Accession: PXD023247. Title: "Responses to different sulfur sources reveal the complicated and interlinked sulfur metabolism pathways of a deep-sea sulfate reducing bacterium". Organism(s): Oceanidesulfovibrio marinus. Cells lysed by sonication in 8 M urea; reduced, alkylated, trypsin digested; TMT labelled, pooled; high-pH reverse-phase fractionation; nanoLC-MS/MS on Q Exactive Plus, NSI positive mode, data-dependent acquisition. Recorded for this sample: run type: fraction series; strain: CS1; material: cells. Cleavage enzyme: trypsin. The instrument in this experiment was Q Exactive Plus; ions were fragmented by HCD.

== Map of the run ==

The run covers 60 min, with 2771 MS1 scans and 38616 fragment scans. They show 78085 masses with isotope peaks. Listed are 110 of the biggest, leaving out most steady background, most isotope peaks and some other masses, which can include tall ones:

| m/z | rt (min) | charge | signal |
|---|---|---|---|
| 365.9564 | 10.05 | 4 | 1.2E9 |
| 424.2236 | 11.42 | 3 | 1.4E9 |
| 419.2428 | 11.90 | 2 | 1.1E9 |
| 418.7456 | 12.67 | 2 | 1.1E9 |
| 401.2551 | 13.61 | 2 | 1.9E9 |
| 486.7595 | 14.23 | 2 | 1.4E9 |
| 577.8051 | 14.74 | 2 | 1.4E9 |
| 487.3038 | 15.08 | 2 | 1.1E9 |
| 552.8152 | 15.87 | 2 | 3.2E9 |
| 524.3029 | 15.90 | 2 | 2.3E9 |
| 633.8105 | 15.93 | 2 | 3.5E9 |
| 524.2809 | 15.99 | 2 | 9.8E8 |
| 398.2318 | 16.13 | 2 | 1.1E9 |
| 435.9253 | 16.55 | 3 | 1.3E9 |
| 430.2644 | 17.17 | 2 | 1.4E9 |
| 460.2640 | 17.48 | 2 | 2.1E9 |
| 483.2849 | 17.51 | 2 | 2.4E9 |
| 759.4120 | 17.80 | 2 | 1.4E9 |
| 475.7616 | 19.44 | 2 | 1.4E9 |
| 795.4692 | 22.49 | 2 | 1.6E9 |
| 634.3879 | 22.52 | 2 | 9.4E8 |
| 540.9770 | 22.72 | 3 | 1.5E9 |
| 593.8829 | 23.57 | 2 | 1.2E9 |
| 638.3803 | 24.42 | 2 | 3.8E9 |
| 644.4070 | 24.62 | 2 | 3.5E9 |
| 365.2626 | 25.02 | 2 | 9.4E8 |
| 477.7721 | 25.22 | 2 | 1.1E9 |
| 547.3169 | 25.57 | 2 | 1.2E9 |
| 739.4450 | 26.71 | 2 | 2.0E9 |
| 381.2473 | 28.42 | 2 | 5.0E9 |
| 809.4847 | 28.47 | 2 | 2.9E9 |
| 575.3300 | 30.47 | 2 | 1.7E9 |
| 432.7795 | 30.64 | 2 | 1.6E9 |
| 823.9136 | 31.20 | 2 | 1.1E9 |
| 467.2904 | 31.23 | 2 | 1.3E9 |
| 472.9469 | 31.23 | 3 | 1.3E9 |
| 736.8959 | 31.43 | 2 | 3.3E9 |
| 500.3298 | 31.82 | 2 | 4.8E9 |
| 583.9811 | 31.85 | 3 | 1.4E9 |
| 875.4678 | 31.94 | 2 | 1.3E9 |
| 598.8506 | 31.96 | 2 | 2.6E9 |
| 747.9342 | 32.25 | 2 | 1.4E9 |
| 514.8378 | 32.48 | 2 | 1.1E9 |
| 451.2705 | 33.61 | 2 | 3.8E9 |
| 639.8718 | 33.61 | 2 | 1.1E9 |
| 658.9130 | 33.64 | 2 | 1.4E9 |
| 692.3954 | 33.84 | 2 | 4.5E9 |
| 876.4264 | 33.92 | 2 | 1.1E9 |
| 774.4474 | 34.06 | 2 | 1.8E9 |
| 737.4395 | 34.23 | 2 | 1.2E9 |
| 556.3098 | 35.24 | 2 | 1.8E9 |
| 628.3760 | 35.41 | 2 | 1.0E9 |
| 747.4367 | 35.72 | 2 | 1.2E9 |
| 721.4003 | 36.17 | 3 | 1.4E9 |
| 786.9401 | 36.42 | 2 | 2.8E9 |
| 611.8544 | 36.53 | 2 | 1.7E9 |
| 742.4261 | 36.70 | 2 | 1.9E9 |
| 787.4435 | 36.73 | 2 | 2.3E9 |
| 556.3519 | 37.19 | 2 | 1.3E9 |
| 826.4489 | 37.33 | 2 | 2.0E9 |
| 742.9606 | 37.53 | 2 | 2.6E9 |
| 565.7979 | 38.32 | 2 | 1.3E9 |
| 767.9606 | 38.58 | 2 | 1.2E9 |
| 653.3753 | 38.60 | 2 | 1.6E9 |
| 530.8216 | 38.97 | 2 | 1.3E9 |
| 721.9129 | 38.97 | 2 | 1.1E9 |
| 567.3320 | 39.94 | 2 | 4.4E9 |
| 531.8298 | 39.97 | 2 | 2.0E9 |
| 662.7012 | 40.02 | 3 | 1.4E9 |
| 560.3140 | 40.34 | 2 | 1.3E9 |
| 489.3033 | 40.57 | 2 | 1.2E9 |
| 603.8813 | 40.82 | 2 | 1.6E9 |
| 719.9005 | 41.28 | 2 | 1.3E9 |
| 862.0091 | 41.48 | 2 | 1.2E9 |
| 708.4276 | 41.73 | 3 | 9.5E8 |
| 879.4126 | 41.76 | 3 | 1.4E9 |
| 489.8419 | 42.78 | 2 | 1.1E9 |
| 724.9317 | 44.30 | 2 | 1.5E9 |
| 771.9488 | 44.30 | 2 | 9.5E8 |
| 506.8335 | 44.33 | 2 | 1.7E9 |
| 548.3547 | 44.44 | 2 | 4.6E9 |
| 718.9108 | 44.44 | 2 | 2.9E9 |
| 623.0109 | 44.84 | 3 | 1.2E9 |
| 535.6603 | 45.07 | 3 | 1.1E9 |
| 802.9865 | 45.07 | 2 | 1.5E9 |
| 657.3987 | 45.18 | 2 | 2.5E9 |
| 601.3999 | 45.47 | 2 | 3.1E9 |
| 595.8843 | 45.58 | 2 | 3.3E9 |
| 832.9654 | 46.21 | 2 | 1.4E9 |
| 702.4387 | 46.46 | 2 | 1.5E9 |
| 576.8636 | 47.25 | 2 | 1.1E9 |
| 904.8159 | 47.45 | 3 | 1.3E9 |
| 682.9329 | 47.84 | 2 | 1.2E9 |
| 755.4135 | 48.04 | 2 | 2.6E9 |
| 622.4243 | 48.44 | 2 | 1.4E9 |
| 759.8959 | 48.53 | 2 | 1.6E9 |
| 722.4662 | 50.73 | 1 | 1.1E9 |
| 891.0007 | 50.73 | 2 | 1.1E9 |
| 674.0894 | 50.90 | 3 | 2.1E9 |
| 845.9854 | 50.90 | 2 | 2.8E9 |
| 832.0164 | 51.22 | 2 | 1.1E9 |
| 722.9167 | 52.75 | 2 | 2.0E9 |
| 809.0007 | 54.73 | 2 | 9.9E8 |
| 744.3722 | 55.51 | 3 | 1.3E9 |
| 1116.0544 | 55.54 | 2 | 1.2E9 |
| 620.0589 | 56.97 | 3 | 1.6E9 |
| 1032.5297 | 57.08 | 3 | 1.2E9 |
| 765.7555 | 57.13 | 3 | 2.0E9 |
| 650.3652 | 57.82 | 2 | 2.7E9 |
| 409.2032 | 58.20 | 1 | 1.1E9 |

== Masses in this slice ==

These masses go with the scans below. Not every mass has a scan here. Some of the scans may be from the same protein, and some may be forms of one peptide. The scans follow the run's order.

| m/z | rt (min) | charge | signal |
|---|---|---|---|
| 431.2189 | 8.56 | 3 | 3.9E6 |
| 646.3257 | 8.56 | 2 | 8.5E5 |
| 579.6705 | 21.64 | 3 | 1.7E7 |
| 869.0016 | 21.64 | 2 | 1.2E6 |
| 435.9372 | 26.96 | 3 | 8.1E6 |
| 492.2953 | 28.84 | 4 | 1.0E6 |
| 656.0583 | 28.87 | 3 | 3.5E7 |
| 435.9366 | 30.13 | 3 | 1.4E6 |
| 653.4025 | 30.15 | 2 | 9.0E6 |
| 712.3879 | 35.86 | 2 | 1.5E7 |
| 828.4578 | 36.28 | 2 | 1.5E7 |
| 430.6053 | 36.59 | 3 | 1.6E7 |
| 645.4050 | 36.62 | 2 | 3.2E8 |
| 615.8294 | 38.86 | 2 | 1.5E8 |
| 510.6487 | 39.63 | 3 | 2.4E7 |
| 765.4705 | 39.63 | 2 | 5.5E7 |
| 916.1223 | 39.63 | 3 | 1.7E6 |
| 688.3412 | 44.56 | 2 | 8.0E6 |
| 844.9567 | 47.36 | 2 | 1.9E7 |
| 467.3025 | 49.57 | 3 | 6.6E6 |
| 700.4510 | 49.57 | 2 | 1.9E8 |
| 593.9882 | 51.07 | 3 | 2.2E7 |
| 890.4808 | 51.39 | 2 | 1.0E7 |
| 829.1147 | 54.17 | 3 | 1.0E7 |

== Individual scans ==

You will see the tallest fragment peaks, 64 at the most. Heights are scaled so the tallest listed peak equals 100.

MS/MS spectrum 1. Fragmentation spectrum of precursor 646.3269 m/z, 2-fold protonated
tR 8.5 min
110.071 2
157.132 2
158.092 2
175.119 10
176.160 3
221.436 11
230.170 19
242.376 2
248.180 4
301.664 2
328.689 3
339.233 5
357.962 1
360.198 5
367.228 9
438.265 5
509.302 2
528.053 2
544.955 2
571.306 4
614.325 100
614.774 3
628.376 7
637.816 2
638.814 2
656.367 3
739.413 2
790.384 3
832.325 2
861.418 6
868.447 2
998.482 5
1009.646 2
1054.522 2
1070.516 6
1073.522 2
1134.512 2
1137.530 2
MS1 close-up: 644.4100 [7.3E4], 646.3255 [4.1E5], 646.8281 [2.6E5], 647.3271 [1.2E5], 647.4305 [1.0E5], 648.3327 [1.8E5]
Peptide call: [+229.1629]-HAAFM[+15.9949]EANR (confidence 99%)
Protein: histidine kinase (E8L03_14565, A0ABX6NKB1)
Fragment assignments: immonium H at 110.071, y1-NH3 at 158.092, y1 at 175.119, whole tag at 230.170, b4^2 at 328.689, a1 at 339.233, y3 at 360.198, b1 at 367.228, b2 at 438.265, b3 at 509.302, parent-CH4SO^2 at 614.325, a4 at 628.376, parent-NH3^2 at 637.816, b4 at 656.367, y7-CH4SO at 790.384, y8-CH4SO at 861.418, b6-CH4SO at 868.447

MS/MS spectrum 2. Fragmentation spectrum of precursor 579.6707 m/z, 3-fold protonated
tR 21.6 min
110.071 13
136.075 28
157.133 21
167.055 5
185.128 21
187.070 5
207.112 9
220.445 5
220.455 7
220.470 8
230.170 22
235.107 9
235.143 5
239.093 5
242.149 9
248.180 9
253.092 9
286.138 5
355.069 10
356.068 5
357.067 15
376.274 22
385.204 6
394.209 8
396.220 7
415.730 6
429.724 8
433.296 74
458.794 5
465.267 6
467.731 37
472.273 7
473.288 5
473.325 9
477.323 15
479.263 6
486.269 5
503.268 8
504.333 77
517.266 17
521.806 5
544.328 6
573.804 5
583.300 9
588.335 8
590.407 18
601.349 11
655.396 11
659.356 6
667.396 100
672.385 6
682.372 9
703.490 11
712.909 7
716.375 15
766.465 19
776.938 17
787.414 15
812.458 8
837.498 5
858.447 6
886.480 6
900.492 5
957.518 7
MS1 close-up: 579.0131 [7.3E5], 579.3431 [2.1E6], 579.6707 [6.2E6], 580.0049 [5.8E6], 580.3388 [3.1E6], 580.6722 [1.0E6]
Peptide call: IAGADK[+229.1629]DAVYAGK[+229.1629] (confidence 99%)
Protein: Protease (DQK91_14170, A0A6P1ZHW7)
Fragment assignments: immonium Y at 136.075, a2 at 157.133, b2 at 185.128, internal-AD at 187.070, internal-YA-CO at 207.112, whole tag at 230.170, internal-YA at 235.107, b3 at 242.149, internal-DAV at 286.138, y1 at 376.274, y2 at 433.296, internal-DK[+229.1629] at 473.288, b8^2 at 486.269, y3 at 504.333, internal-ADK[+229.1629] at 544.328, internal-GADK[+229.1629] at 601.349, y8^2 at 655.396, internal-ADK[+229.1629]D at 659.356, y4 at 667.396, y9^2 at 712.909, y5 at 766.465, y11^2 at 776.938, y12^2 at 812.458, y6 at 837.498, b7 at 900.492

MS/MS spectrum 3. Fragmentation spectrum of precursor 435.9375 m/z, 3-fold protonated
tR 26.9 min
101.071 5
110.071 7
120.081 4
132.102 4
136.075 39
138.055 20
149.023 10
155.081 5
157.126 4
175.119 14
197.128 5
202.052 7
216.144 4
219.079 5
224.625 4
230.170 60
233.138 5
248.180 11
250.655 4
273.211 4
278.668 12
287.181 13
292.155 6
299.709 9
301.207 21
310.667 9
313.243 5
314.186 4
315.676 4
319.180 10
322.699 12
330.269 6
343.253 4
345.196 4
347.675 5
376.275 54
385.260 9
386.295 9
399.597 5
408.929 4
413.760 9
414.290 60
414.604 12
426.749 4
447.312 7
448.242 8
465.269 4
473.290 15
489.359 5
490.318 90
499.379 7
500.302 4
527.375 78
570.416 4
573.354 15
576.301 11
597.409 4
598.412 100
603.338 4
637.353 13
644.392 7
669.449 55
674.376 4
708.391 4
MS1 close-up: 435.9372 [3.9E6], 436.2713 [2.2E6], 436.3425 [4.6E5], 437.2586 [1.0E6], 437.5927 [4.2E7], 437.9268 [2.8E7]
Peptide call: [+229.1629]-AIIAAM[+15.9949]NK[+229.1629] (confidence 99%)
Protein: Protease (DQK91_14170, A0A6P1ZHW7)
Fragment assignments: internal-AM[+15.9949] at 219.079, whole tag at 230.170, a1 at 273.211, y3-CH4SO^2 at 287.181, b1 at 301.207, y3-NH3^2 at 310.667, y3^2 at 319.180, y1 at 376.275, a2 at 386.295, b2 at 414.290, parent-CH4SO^3 at 414.604, y2-NH3 at 473.290, y2 at 490.318, a3 at 499.379, b3 at 527.375, a4 at 570.416, y3-CH4SO at 573.354, b4 at 598.412, y3 at 637.353, y4-CH4SO at 644.392, b5 at 669.449, y4 at 708.391

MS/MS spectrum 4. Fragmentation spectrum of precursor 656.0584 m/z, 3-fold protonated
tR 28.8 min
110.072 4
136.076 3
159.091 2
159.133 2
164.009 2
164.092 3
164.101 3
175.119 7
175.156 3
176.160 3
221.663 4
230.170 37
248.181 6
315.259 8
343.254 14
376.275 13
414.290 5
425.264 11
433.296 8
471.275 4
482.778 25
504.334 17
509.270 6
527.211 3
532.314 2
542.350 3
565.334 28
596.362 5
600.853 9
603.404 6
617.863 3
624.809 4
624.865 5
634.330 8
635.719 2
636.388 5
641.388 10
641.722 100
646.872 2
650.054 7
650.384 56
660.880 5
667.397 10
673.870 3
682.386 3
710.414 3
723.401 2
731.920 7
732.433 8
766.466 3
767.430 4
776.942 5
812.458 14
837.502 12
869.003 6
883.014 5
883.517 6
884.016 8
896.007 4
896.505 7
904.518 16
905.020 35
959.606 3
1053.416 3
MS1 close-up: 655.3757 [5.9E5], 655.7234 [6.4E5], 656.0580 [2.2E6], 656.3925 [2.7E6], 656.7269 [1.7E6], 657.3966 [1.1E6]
Relative to scan 2, the neutral mass is about 229.16 Da heavier. Shared peaks include scan 2's y1, y2, y3, y4, y5, y6, y11^2 and y12^2. Moved by the same mass, divided by the ion's charge: that scan's b2 to 414.290, b8^2 to 600.853.
Peptide call: [+229.1629]-IAGADK[+229.1629]DAVYAGK[+229.1629] (confidence 99%)
Protein: Protease (DQK91_14170, A0A6P1ZHW7)
Fragment assignments: immonium Y at 136.076, whole tag at 230.170, a1 at 315.259, b1 at 343.254, y1 at 376.275, b2 at 414.290, y2 at 433.296, y3 at 504.334, b4 at 542.350, b7^2 at 565.334, b8^2 at 600.853, parent-H2O^3 at 650.054, b9^2 at 650.384, y4 at 667.397, b10-NH3^2 at 723.401, b10^2 at 731.920, y5 at 766.466, b11^2 at 767.430, y11^2 at 776.942, y12^2 at 812.458, y6 at 837.502

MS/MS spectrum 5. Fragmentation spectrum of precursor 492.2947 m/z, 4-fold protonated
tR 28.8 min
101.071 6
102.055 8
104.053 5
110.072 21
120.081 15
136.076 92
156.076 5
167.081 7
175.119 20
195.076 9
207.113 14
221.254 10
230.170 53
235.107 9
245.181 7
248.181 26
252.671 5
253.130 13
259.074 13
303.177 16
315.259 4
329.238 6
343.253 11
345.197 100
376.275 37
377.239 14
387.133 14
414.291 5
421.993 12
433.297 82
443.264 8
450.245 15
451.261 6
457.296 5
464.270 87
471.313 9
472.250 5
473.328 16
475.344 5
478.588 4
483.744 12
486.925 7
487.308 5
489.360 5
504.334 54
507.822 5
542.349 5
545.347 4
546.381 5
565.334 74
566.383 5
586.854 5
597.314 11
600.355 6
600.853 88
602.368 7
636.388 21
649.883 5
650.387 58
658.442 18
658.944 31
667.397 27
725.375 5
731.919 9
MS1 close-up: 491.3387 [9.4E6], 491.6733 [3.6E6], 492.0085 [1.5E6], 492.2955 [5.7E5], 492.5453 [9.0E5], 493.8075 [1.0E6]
Same neutral mass as scan 4, at another charge and at about the same time. Recurring here: that scan's b7^2, b8^2, b9^2, b10^2, y1, y2, y3 and y4.
Peptide call: [+229.1629]-IAGADK[+229.1629]DAVYAGK[+229.1629] (confidence 99%)
Protein: Protease (DQK91_14170, A0A6P1ZHW7)
Fragment assignments: immonium Y at 136.076, internal-YA-CO at 207.113, whole tag at 230.170, internal-YA at 235.107, y3^2 at 252.671, a1 at 315.259, b1 at 343.253, y1 at 376.275, b2 at 414.291, y2 at 433.297, b3 at 471.313, y3-NH3 at 487.308, y3 at 504.334, b6^2 at 507.822, b4 at 542.349, b7^2 at 565.334, b8^2 at 600.853, b9^2 at 650.387, y4 at 667.397, b10^2 at 731.919

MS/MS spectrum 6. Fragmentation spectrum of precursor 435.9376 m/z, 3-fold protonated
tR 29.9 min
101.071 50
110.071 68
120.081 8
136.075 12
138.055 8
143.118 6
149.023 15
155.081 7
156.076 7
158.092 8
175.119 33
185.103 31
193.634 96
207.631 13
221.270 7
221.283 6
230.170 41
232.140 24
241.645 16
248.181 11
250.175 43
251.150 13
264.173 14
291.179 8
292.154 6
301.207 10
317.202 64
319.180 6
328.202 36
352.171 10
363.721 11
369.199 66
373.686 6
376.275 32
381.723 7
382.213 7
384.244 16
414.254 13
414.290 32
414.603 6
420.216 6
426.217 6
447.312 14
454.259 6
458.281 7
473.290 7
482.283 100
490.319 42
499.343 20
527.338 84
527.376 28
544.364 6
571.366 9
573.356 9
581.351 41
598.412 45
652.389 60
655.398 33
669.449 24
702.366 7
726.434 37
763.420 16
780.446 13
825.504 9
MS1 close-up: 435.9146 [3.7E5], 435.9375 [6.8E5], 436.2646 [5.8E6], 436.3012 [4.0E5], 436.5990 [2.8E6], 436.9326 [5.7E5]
The same precursor as scan 3, but 3 min later. The peaks in common include that scan's b1, b2, b3, b4, b5, y1, y2 and y3^2.
Peptide call: [+229.1629]-AIIAAM[+15.9949]NK[+229.1629] (confidence 90%)
Protein: Protease (DQK91_14170, A0A6P1ZHW7)
Fragment assignments: whole tag at 230.170, b1 at 301.207, y3^2 at 319.180, y1 at 376.275, b2 at 414.290, parent-CH4SO^3 at 414.603, y2-NH3 at 473.290, y2 at 490.319, b3 at 527.376, y3-CH4SO at 573.356, b4 at 598.412, b5 at 669.449

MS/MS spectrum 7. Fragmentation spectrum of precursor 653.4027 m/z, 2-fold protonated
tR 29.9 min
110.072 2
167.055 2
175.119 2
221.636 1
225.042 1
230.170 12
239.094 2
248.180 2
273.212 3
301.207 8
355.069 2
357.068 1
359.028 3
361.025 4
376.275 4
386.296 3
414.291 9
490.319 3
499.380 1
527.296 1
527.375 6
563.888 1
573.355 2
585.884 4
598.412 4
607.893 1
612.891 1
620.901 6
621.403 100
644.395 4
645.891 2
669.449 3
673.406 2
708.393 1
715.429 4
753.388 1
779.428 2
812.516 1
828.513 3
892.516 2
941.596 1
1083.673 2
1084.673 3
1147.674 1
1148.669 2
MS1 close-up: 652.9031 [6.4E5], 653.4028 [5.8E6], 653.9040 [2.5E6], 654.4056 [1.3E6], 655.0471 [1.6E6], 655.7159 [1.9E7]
Same neutral mass as scan 6, in a different charge state and at about the same time. Shared peaks include scan 6's b1, b2, b3, b4, b5, y1 and y2.
Peptide call: [+229.1629]-AIIAAM[+15.9949]NK[+229.1629] (confidence 99%)
Protein: Protease (DQK91_14170, A0A6P1ZHW7)
Fragment assignments: whole tag at 230.170, a1 at 273.212, b1 at 301.207, y1 at 376.275, a2 at 386.296, b2 at 414.291, y2 at 490.319, a3 at 499.380, b3 at 527.375, y3-CH4SO at 573.355, b4 at 598.412, parent-CH4SO^2 at 621.403, parent-H2O^2 at 644.395, b5 at 669.449, y4 at 708.393, y5-CH4SO at 715.429, y5 at 779.428, y6-CH4SO at 828.513, y6 at 892.516, y7-CH4SO at 941.596

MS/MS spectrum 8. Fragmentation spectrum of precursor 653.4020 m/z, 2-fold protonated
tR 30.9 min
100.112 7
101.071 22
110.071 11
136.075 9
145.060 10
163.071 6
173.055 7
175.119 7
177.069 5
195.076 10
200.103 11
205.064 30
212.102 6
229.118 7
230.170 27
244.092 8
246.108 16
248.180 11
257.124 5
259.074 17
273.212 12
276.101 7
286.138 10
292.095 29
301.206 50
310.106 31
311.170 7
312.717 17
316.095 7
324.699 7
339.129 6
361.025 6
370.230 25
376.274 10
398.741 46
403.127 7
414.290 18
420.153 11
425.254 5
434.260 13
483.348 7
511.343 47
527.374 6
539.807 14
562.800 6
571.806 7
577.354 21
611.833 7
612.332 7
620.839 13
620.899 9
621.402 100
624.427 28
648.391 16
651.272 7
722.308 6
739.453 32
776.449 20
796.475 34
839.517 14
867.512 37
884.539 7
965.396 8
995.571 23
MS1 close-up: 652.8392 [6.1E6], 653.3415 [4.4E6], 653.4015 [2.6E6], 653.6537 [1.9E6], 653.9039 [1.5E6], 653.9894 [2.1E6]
Same neutral mass as scan 3, at another charge, but 4 min later. The peaks in common include scan 3's b1, b2, b3 and y1.
Peptide call: [+229.1629]-AIIAAM[+15.9949]NK[+229.1629] (confidence 90%)
Protein: Protease (DQK91_14170, A0A6P1ZHW7)
Fragment assignments: whole tag at 230.170, a1 at 273.212, b1 at 301.206, y1 at 376.274, b2 at 414.290, b3 at 527.374, parent-CH4SO^2 at 621.402

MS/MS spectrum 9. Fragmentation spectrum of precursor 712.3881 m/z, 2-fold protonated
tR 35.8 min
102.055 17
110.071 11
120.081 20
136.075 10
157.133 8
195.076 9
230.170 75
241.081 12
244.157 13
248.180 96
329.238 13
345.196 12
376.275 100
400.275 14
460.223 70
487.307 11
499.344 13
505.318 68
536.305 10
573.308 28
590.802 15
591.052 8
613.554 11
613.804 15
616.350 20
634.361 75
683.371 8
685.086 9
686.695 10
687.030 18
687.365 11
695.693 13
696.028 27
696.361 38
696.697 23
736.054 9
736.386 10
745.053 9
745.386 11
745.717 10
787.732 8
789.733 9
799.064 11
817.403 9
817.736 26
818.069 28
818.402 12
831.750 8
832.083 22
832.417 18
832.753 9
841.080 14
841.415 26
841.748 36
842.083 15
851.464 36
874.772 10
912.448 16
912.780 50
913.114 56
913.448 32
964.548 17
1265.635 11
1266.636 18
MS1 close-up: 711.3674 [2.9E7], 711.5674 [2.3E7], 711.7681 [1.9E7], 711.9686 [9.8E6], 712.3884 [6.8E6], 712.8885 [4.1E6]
Peptide call: [+229.1629]-DDLPAFC[+57.0215]K[+229.1629] (confidence 99%)
Protein: Protease (DQK91_14170, A0A6P1ZHW7)
Fragment assignments: immonium F at 120.081, whole tag at 230.170, b1 at 345.196, y1 at 376.275, b2 at 460.223, y2 at 536.305, b3 at 573.308, y3 at 683.371, y5 at 851.464, y6 at 964.548

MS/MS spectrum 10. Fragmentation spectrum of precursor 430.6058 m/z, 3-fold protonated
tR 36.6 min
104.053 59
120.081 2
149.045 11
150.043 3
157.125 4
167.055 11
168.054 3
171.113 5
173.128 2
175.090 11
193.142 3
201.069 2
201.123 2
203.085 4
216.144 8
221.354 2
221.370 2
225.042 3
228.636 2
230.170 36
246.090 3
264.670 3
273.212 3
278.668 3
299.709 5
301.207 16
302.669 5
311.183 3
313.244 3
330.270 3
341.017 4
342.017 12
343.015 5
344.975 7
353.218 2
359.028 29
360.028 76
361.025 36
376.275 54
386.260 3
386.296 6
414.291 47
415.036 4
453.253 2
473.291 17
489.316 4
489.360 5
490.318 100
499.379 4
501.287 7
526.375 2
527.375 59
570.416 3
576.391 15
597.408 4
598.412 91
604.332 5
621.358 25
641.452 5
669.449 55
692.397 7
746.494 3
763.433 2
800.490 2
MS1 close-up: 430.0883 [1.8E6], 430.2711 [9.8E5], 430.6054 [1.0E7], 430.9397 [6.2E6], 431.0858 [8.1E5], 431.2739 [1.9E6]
Relative to scan 8, the neutral mass is about 15.99 Da lighter. The peaks in common include that scan's b1, b2, b3 and y1.
Peptide call: [+229.1629]-AIIAAMNK[+229.1629] (confidence 99%)
Protein: Protease (DQK91_14170, A0A6P1ZHW7)
Fragment assignments: immonium M at 104.053, internal-AM-CO at 175.090, internal-AM at 203.085, whole tag at 230.170, internal-MN at 246.090, a1 at 273.212, b1 at 301.207, y3-NH3^2 at 302.669, y3^2 at 311.183, y1 at 376.275, a2 at 386.296, b2 at 414.291, y2-NH3 at 473.291, y2 at 490.318, a3 at 499.379, b3 at 527.375, a4 at 570.416, b4 at 598.412, y3-NH3 at 604.332, y3 at 621.358, a5 at 641.452, b5 at 669.449, y4 at 692.397, y5 at 763.433, b6 at 800.490

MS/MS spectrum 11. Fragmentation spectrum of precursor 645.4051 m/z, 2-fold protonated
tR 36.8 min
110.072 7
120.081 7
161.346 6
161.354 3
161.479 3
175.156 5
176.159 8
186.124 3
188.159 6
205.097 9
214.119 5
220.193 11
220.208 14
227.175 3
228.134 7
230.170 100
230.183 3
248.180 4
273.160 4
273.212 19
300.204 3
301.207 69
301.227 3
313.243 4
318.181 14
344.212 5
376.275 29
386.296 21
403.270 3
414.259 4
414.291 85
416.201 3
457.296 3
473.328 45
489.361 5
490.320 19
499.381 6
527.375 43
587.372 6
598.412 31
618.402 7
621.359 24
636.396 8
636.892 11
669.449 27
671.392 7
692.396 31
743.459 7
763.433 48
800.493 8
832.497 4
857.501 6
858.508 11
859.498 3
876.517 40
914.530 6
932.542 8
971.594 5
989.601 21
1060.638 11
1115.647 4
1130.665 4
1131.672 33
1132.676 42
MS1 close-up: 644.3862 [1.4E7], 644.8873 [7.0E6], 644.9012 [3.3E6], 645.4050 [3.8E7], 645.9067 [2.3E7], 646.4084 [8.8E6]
Same neutral mass as scan 10, in a different charge state and at about the same time. Shared peaks include that scan's b4, b5, b6, y1, y2, y3, y4 and y5.
Peptide call: [+229.1629]-AIIAAMNK[+229.1629] (confidence 99%)
Protein: Protease (DQK91_14170, A0A6P1ZHW7)
Fragment assignments: internal-II at 227.175, whole tag at 230.170, a1 at 273.212, b1 at 301.207, y1 at 376.275, a2 at 386.296, b2 at 414.291, y2 at 490.320, a3 at 499.381, b3 at 527.375, b4 at 598.412, y3 at 621.359, parent-H2O^2 at 636.396, parent-NH3^2 at 636.892, b5 at 669.449, y4 at 692.396, y5 at 763.433, b6 at 800.493, y6-NH3 at 859.498, y6 at 876.517, b7 at 914.530, y7 at 989.601

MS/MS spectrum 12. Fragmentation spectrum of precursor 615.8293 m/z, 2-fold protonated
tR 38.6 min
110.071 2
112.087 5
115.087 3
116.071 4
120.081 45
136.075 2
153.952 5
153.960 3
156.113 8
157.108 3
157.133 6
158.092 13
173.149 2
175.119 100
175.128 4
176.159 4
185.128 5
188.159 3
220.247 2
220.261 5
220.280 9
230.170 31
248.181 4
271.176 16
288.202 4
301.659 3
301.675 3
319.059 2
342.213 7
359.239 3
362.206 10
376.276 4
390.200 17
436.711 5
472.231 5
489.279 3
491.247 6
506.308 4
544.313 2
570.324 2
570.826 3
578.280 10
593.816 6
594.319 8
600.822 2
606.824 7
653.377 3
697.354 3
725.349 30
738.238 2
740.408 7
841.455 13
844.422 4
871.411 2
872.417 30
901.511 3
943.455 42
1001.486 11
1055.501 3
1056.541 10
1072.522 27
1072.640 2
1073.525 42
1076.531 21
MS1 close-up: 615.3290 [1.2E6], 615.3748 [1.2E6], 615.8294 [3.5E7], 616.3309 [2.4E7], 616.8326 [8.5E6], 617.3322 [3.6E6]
Peptide call: [+229.1629]-C[+57.0215]TSFFAIR (confidence 99%)
Protein: Protease (DQK91_14170, A0A6P1ZHW7)
Fragment assignments: immonium R-NH3 at 112.087, immonium F at 120.081, y1-H2O at 157.108, internal-AI-CO at 157.133, y1-NH3 at 158.092, y1 at 175.119, internal-AI at 185.128, whole tag at 230.170, y2-NH3 at 271.176, y2 at 288.202, y3-NH3 at 342.213, y3 at 359.239, a1 at 362.206, b1 at 390.200, y4-NH3 at 489.279, b2 at 491.247, y4 at 506.308, b3 at 578.280, parent-H2O^2 at 606.824, y5 at 653.377, a4 at 697.354, b4 at 725.349, y6 at 740.408, y7 at 841.455, a5 at 844.422, b5 at 872.417, b6 at 943.455, b7 at 1056.541

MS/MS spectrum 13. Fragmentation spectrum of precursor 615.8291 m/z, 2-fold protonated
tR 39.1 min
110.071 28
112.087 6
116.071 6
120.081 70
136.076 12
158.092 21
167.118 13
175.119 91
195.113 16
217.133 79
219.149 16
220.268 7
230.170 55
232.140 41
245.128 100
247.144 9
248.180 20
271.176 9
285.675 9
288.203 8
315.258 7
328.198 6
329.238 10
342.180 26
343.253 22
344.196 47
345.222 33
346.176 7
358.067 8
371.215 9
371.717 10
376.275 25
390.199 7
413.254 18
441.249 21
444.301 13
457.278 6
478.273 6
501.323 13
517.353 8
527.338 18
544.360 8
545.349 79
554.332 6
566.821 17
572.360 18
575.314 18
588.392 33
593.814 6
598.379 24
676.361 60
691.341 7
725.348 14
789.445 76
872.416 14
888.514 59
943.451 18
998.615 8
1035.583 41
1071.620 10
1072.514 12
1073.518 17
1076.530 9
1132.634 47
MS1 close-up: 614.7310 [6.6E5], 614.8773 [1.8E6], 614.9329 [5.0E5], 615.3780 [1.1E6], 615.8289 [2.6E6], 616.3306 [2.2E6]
Same precursor as scan 12. Recurring here: that scan's b1, b4, b5, b6, y1 and y2.
Peptide call: [+229.1629]-C[+57.0215]TSFFAIR (confidence 99%)
Protein: Protease (DQK91_14170, A0A6P1ZHW7)
Fragment assignments: immonium R-NH3 at 112.087, immonium F at 120.081, y1-NH3 at 158.092, y1 at 175.119, whole tag at 230.170, y2-NH3 at 271.176, y2 at 288.203, b1 at 390.199, b4 at 725.348, b5 at 872.416, b6 at 943.451

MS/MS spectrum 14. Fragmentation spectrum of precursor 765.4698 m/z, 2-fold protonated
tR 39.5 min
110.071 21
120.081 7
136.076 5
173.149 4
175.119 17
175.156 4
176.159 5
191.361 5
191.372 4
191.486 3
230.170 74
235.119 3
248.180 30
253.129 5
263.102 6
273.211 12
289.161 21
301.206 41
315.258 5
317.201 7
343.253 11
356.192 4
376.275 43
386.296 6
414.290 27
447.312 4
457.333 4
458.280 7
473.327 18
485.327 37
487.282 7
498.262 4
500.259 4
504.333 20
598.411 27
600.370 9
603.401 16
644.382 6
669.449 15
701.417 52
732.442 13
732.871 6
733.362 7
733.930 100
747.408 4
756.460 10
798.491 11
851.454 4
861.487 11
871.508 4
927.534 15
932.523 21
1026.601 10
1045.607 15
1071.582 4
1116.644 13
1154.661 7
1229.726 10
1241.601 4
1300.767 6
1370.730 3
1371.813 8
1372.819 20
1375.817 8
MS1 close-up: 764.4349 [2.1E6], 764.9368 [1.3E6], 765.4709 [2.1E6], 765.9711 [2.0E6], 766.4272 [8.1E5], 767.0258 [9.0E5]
Peptide call: [+229.1629]-ALALAEEVQK[+229.1629] (confidence 99%)
Protein: histidine kinase (E8L03_14565, A0ABX6NKB1)
Fragment assignments: whole tag at 230.170, a1 at 273.211, b1 at 301.206, y1 at 376.275, a2 at 386.296, b2 at 414.290, a3 at 457.333, b3 at 485.327, y2 at 504.333, b4 at 598.411, y3 at 603.401, b5 at 669.449, y4 at 732.442, parent-H2O^2 at 756.460, b6 at 798.491, y5 at 861.487, b7 at 927.534, y6 at 932.523, b8 at 1026.601, y7 at 1045.607, y8 at 1116.644, b9 at 1154.661, y9 at 1229.726

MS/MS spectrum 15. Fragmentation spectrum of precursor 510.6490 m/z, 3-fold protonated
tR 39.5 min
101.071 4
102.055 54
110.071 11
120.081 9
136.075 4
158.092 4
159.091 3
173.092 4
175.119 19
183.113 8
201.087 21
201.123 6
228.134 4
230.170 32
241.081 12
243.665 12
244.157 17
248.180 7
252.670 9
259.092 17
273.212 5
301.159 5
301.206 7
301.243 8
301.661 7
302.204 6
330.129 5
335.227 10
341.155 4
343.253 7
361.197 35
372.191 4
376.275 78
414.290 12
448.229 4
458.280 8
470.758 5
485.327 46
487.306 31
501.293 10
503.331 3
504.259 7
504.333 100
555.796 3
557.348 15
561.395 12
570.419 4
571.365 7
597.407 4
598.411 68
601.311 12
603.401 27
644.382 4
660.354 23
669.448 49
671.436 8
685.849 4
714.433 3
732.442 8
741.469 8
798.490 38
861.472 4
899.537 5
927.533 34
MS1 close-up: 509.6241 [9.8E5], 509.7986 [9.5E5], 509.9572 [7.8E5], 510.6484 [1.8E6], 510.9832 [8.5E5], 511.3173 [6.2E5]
The same neutral mass as scan 14, at another charge and at about the same time. Shared peaks include scan 14's b4, b5, b6, b7, y1, y2, y3 and y4.
Peptide call: [+229.1629]-ALALAEEVQK[+229.1629] (confidence 99%)
Protein: histidine kinase (E8L03_14565, A0ABX6NKB1)
Fragment assignments: immonium Q at 101.071, immonium E at 102.055, internal-AE-CO at 173.092, internal-AE at 201.087, internal-VQ at 228.134, whole tag at 230.170, internal-EE-H2O at 241.081, y2-NH3^2 at 244.157, y2^2 at 252.670, internal-EE at 259.092, a1 at 273.212, b1 at 301.206, y3^2 at 302.204, internal-AEE at 330.129, y1 at 376.275, b2 at 414.290, b3 at 485.327, y2-NH3 at 487.306, y2 at 504.333, a4 at 570.419, b4 at 598.411, y3 at 603.401, b5 at 669.448, y4-H2O at 714.433, y4 at 732.442, b6 at 798.490, a7 at 899.537, b7 at 927.533

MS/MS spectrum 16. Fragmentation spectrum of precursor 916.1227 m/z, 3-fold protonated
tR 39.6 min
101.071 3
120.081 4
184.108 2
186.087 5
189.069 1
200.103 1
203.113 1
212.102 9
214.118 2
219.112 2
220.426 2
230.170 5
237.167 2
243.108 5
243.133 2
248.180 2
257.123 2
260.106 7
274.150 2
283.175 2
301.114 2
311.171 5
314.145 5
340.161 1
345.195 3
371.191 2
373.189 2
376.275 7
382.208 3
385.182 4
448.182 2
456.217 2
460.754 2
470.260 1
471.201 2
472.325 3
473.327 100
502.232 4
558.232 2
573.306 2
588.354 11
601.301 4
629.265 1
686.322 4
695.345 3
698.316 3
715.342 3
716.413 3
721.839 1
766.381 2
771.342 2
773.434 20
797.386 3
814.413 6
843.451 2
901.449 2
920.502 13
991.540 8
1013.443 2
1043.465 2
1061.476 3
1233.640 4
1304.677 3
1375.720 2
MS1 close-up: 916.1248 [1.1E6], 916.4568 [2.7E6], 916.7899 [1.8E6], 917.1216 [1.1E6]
Peptide call: MGALEVNVSC[+57.0215]PNVAAGGQAFGQDPK[+229.1629] (confidence 99%)
Protein: Dihydroorotate dehydrogenase (pyrD, A0ABX6NJV3)
Fragment assignments: immonium Q at 101.071, immonium F at 120.081, internal-PN-CO at 184.108, internal-GQ at 186.087, b2 at 189.069, internal-QA at 200.103, internal-PN at 212.102, internal-VN at 214.118, internal-AF at 219.112, whole tag at 230.170, y2^2 at 237.167, internal-GGQ at 243.108, internal-LE at 243.133, internal-GQA at 257.123, b3 at 260.106, internal-GQD at 301.114, internal-PNV at 311.171, internal-AGGQ at 314.145, a4 at 345.195, internal-GALE at 371.191, b4 at 373.189, y1 at 376.275, internal-PNVA at 382.208, internal-FGQD at 448.182, y6^2 at 460.754, internal-C[+57.0215]PNV at 471.201, y2 at 473.327, b5 at 502.232, a6 at 573.306, y3 at 588.354, b6 at 601.301, b7-NH3 at 698.316, b7 at 715.342, y4 at 716.413, y5 at 773.434, b8-NH3 at 797.386, b8 at 814.413, b9 at 901.449, y6 at 920.502, y7 at 991.540, b10-H2O at 1043.465, b10 at 1061.476, y10 at 1233.640, y11 at 1304.677, y12 at 1375.720

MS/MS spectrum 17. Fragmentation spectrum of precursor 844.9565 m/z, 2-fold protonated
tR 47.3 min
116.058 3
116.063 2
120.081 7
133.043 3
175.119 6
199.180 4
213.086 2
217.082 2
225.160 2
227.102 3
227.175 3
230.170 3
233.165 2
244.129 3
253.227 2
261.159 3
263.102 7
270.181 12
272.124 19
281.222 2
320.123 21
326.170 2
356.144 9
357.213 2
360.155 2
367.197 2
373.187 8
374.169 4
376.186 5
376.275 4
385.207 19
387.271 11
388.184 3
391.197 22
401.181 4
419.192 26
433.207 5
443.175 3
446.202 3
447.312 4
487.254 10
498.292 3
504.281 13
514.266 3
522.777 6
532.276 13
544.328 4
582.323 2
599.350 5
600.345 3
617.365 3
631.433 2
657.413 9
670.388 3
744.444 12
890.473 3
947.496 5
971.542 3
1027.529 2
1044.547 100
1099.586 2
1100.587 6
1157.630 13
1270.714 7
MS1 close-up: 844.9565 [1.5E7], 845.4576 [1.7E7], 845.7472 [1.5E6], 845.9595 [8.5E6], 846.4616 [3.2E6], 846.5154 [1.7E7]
Peptide call: FDGVIIPGGYAPDIVR (confidence 99%)
Protein: Protease (DQK91_14170, A0A6P1ZHW7)
Fragment assignments: immonium F at 120.081, y1 at 175.119, internal-II-CO at 199.180, internal-PD at 213.086, internal-II at 227.175, b2 at 263.102, internal-GVI at 270.181, internal-DGV at 272.124, b3 at 320.123, internal-PDI at 326.170, internal-DGVI at 385.207, y3 at 387.271, a4 at 391.197, b4-H2O at 401.181, b4 at 419.192, internal-PGGYA at 446.202, a5 at 504.281, b5-H2O at 514.266, y10^2 at 522.777, b5 at 532.276, y5-NH3 at 582.323, y5 at 599.350, y6 at 670.388, y8 at 890.473, y9 at 947.496, y10-NH3 at 1027.529, y10 at 1044.547, y11 at 1157.630, y12 at 1270.714

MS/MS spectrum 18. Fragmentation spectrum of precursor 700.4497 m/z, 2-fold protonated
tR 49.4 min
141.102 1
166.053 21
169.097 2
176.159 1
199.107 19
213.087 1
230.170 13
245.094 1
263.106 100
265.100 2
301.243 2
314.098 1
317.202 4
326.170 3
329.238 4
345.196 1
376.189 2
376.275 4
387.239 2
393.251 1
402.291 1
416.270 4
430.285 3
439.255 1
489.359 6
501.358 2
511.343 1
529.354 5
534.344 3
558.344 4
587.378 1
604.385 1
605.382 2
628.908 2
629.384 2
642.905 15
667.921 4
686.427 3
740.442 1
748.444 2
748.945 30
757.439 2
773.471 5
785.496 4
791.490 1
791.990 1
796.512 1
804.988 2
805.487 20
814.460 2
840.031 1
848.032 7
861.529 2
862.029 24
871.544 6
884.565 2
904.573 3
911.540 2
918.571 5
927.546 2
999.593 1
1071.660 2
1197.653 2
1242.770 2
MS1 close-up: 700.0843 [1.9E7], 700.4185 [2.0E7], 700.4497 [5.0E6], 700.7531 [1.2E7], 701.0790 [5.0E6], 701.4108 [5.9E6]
Peptide call: [+229.1629]-VSLPGLDLK[+229.1629] (confidence 90%)
Protein: Dihydroorotate dehydrogenase (pyrD, A0ABX6NJV3)
Fragment assignments: whole tag at 230.170, a1 at 301.243, b1 at 329.238, y1 at 376.275, b2 at 416.270, y2 at 489.359, a3 at 501.358, b3-H2O at 511.343, b3 at 529.354, y3 at 604.385, b6 at 796.512, y6 at 871.544, b7 at 911.540, y8 at 1071.660
Likely interfering peptide: [+229.1629]-ELTLVVDESLPAAGTK[+229.1629], charge 3, m/z 701.08; its peaks: y3 at 534.344, y4 at 605.382, b4 at 686.427, y6 at 773.471, b5 at 785.496, b6 at 884.565, b7 at 999.593

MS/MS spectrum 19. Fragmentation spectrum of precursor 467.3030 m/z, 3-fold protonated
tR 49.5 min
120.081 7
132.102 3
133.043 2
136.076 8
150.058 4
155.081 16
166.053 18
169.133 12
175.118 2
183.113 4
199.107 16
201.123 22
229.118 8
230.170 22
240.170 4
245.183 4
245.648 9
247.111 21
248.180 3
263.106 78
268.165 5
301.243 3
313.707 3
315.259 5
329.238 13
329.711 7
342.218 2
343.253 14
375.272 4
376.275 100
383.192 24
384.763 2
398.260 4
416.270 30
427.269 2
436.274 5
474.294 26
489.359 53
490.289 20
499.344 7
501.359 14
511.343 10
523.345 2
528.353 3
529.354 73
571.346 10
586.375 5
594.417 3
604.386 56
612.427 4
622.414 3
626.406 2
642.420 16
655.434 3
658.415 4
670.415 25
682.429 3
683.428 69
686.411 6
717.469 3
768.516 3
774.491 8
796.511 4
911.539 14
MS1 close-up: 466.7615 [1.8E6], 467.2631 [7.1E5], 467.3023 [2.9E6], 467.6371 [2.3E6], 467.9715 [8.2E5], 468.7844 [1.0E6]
The same neutral mass as scan 18, in a different charge state and at about the same time. The peaks in common include that scan's b1, b2, b3, b6, b7, y1, y2 and y3.
Peptide call: [+229.1629]-VSLPGLDLK[+229.1629] (confidence 99%)
Protein: Dihydroorotate dehydrogenase (pyrD, A0ABX6NJV3)
Fragment assignments: internal-PG at 155.081, internal-SL-H2O at 183.113, internal-SL at 201.123, internal-LD at 229.118, whole tag at 230.170, y2^2 at 245.183, internal-LPG at 268.165, a1 at 301.243, b1 at 329.238, y1 at 376.275, internal-PGLD at 383.192, b2-H2O at 398.260, b2 at 416.270, y6-H2O^2 at 427.269, y6^2 at 436.274, y2 at 489.359, a3 at 501.359, b3-H2O at 511.343, b3 at 529.354, y3-H2O at 586.375, y3 at 604.386, b4 at 626.406, a5 at 655.434, b5 at 683.428, y4 at 717.469, a6 at 768.516, y5 at 774.491, b6 at 796.511, b7 at 911.539

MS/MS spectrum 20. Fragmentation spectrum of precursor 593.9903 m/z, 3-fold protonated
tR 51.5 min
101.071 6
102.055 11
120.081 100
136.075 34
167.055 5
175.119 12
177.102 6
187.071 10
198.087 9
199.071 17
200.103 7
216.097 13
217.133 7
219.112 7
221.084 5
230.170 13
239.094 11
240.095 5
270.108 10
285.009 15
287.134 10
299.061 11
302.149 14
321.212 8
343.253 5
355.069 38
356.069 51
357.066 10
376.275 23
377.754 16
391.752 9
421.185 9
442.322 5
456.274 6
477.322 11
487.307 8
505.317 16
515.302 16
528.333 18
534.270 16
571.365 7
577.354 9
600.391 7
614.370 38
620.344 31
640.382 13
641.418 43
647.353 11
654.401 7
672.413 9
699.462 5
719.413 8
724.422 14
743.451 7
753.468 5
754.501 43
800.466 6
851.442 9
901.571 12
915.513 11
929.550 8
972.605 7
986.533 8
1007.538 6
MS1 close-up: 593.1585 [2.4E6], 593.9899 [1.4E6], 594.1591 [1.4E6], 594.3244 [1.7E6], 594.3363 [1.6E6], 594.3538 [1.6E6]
Peptide call: [+229.1629]-IVETAGEGFLLMDR (confidence 99%)
Protein: histidine kinase (E8L03_14565, A0ABX6NKB1)
Fragment assignments: immonium E at 102.055, immonium F at 120.081, y1 at 175.119, whole tag at 230.170, b1 at 343.253, y3 at 421.185, b2 at 442.322, y4 at 534.270, b3 at 571.365, y5 at 647.353, b4-H2O at 654.401, b4 at 672.413, b5 at 743.451, b6 at 800.466, y7 at 851.442, b8 at 986.533
Likely interfering peptide: [+229.1629]-DAVVPFGFVDEK[+229.1629], charge 3, m/z 594.34; its peaks: y1 at 376.275, y2 at 505.317, b3 at 515.302, b4 at 614.370, y3 at 620.344, y4 at 719.413, b7 at 915.513

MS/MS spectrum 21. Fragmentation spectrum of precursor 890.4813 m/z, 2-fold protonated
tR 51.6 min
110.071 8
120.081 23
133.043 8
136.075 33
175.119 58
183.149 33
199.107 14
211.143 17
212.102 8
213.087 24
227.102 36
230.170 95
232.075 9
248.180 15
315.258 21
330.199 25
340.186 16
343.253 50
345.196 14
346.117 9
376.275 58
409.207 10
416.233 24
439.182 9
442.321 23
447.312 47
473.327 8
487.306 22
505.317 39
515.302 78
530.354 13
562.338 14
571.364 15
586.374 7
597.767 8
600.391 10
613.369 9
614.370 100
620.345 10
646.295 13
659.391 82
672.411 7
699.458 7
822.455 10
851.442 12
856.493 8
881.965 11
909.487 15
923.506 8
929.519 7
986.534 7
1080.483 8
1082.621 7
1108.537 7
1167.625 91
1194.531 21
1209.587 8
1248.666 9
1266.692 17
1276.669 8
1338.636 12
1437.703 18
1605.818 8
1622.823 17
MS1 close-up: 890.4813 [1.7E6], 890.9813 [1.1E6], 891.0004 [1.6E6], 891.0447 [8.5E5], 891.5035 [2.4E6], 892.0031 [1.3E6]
The same neutral mass as scan 20, in a different charge state and at about the same time. Recurring here: that scan's b1, b2, b3, b4, b8, y1 and y7.
Peptide call: [+229.1629]-IVETAGEGFLLMDR (confidence 99%)
Protein: histidine kinase (E8L03_14565, A0ABX6NKB1)
Fragment assignments: immonium F at 120.081, y1 at 175.119, whole tag at 230.170, a1 at 315.258, b1 at 343.253, b2 at 442.321, b3 at 571.364, b4 at 672.411, y7 at 851.442, parent-NH3^2 at 881.965, b7 at 929.519, b8 at 986.534, y10 at 1108.537, y11 at 1209.587, y12 at 1338.636, y13 at 1437.703
Likely interfering peptide: [+229.1629]-DAVVPFGFVDEK[+229.1629], charge 2, m/z 891.00; its peaks: y1 at 376.275, b2 at 416.233, y2 at 505.317, b3 at 515.302, b4 at 614.370, y3 at 620.345, y6 at 923.506, y8 at 1167.625, y9 at 1266.692, b10 at 1276.669

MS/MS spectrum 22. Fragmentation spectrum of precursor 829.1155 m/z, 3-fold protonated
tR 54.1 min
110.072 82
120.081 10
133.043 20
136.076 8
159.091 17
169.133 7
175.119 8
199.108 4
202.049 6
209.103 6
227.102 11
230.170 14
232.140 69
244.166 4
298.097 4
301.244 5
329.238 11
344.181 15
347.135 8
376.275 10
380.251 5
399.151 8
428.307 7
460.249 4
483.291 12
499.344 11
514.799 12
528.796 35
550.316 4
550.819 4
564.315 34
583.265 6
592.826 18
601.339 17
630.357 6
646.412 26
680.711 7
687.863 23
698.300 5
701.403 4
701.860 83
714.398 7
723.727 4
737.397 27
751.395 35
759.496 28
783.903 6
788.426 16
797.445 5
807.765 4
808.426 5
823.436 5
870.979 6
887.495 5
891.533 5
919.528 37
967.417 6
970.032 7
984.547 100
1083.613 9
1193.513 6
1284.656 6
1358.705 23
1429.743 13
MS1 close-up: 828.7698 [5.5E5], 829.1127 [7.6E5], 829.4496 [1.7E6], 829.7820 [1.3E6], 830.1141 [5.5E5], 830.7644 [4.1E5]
Peptide call: [+229.1629]-VVAFIC[+57.0215]HAGW[+31.9898]VPVSAGILDGR (confidence 90%)
Protein: Protease (DQK91_14170, A0A6P1ZHW7)
Fragment assignments: immonium H at 110.072, immonium F at 120.081, immonium C(cam) at 133.043, immonium W at 159.091, y1 at 175.119, internal-HA at 209.103, whole tag at 230.170, y2 at 232.140, internal-C[+57.0215]H at 298.097, a1 at 301.244, b1 at 329.238, internal-AGW[+31.9898] at 347.135, b2 at 428.307, y4 at 460.249, b3 at 499.344, b7^2 at 528.796, b8^2 at 564.315, b9^2 at 592.826, y6 at 630.357, b4 at 646.412, b10^2 at 701.860, b11^2 at 751.395, b5 at 759.496, y15^2 at 783.903, y8 at 788.426, parent-NH3^3 at 823.436, y9 at 887.495, a6 at 891.533, b6 at 919.528, y10 at 984.547, y11 at 1083.613, y12-NH3 at 1284.656, y13 at 1358.705, y14 at 1429.743

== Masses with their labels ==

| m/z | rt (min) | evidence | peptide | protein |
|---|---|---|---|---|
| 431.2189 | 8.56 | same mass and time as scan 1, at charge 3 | [+229.1629]-HAAFM[+15.9949]EANR | histidine kinase (A0ABX6NKB1) |
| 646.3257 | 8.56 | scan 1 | [+229.1629]-HAAFM[+15.9949]EANR | histidine kinase (A0ABX6NKB1) |
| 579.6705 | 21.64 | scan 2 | IAGADK[+229.1629]DAVYAGK[+229.1629] | Protease (A0A6P1ZHW7) |
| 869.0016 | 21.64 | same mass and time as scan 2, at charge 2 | IAGADK[+229.1629]DAVYAGK[+229.1629] | Protease (A0A6P1ZHW7) |
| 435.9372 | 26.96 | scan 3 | [+229.1629]-AIIAAM[+15.9949]NK[+229.1629] | Protease (A0A6P1ZHW7) |
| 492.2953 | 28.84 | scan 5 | [+229.1629]-IAGADK[+229.1629]DAVYAGK[+229.1629] | Protease (A0A6P1ZHW7) |
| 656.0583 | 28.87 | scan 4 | [+229.1629]-IAGADK[+229.1629]DAVYAGK[+229.1629] | Protease (A0A6P1ZHW7) |
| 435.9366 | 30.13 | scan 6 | [+229.1629]-AIIAAM[+15.9949]NK[+229.1629] | Protease (A0A6P1ZHW7) |
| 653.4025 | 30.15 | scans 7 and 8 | [+229.1629]-AIIAAM[+15.9949]NK[+229.1629] | Protease (A0A6P1ZHW7) |
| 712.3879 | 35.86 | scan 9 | [+229.1629]-DDLPAFC[+57.0215]K[+229.1629] | Protease (A0A6P1ZHW7) |
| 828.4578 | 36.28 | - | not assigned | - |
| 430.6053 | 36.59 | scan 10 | [+229.1629]-AIIAAMNK[+229.1629] | Protease (A0A6P1ZHW7) |
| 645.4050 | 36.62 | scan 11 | [+229.1629]-AIIAAMNK[+229.1629] | Protease (A0A6P1ZHW7) |
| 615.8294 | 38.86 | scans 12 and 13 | [+229.1629]-C[+57.0215]TSFFAIR | Protease (A0A6P1ZHW7) |
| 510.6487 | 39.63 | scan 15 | [+229.1629]-ALALAEEVQK[+229.1629] | histidine kinase (A0ABX6NKB1) |
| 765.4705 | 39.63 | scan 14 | [+229.1629]-ALALAEEVQK[+229.1629] | histidine kinase (A0ABX6NKB1) |
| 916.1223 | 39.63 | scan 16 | MGALEVNVSC[+57.0215]PNVAAGGQAFGQDPK[+229.1629] | pyrD |
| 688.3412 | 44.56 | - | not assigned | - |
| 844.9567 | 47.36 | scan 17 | FDGVIIPGGYAPDIVR | Protease (A0A6P1ZHW7) |
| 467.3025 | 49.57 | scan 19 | [+229.1629]-VSLPGLDLK[+229.1629] | pyrD |
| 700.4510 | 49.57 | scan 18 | [+229.1629]-VSLPGLDLK[+229.1629] | pyrD |
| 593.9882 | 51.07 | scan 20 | [+229.1629]-IVETAGEGFLLMDR | histidine kinase (A0ABX6NKB1) |
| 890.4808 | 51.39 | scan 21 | [+229.1629]-IVETAGEGFLLMDR | histidine kinase (A0ABX6NKB1) |
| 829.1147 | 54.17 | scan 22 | [+229.1629]-VVAFIC[+57.0215]HAGW[+31.9898]VPVSAGILDGR | Protease (A0A6P1ZHW7) |

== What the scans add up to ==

- Scans 1, 14, 15, 20 and 21: 3 peptides of histidine kinase (E8L03_14565, A0ABX6NKB1). These scans cover residues 513-526, 561-569 and 624-633 of its 872 residues.
- Scans 2, 3, 4, 5, 6, 7, 8, 9, 10, 11, 12, 13, 17 and 22: 6 peptides of Protease (DQK91_14170, A0A6P1ZHW7). These scans cover residues 38-50, 69-84, 102-122, 124-131 and 159-174 of its 174 residues.
- Scans 16, 18 and 19: 2 peptides of Dihydroorotate dehydrogenase (pyrD, A0ABX6NJV3). These scans cover residues 13-21 and 128-152 of its 311 residues.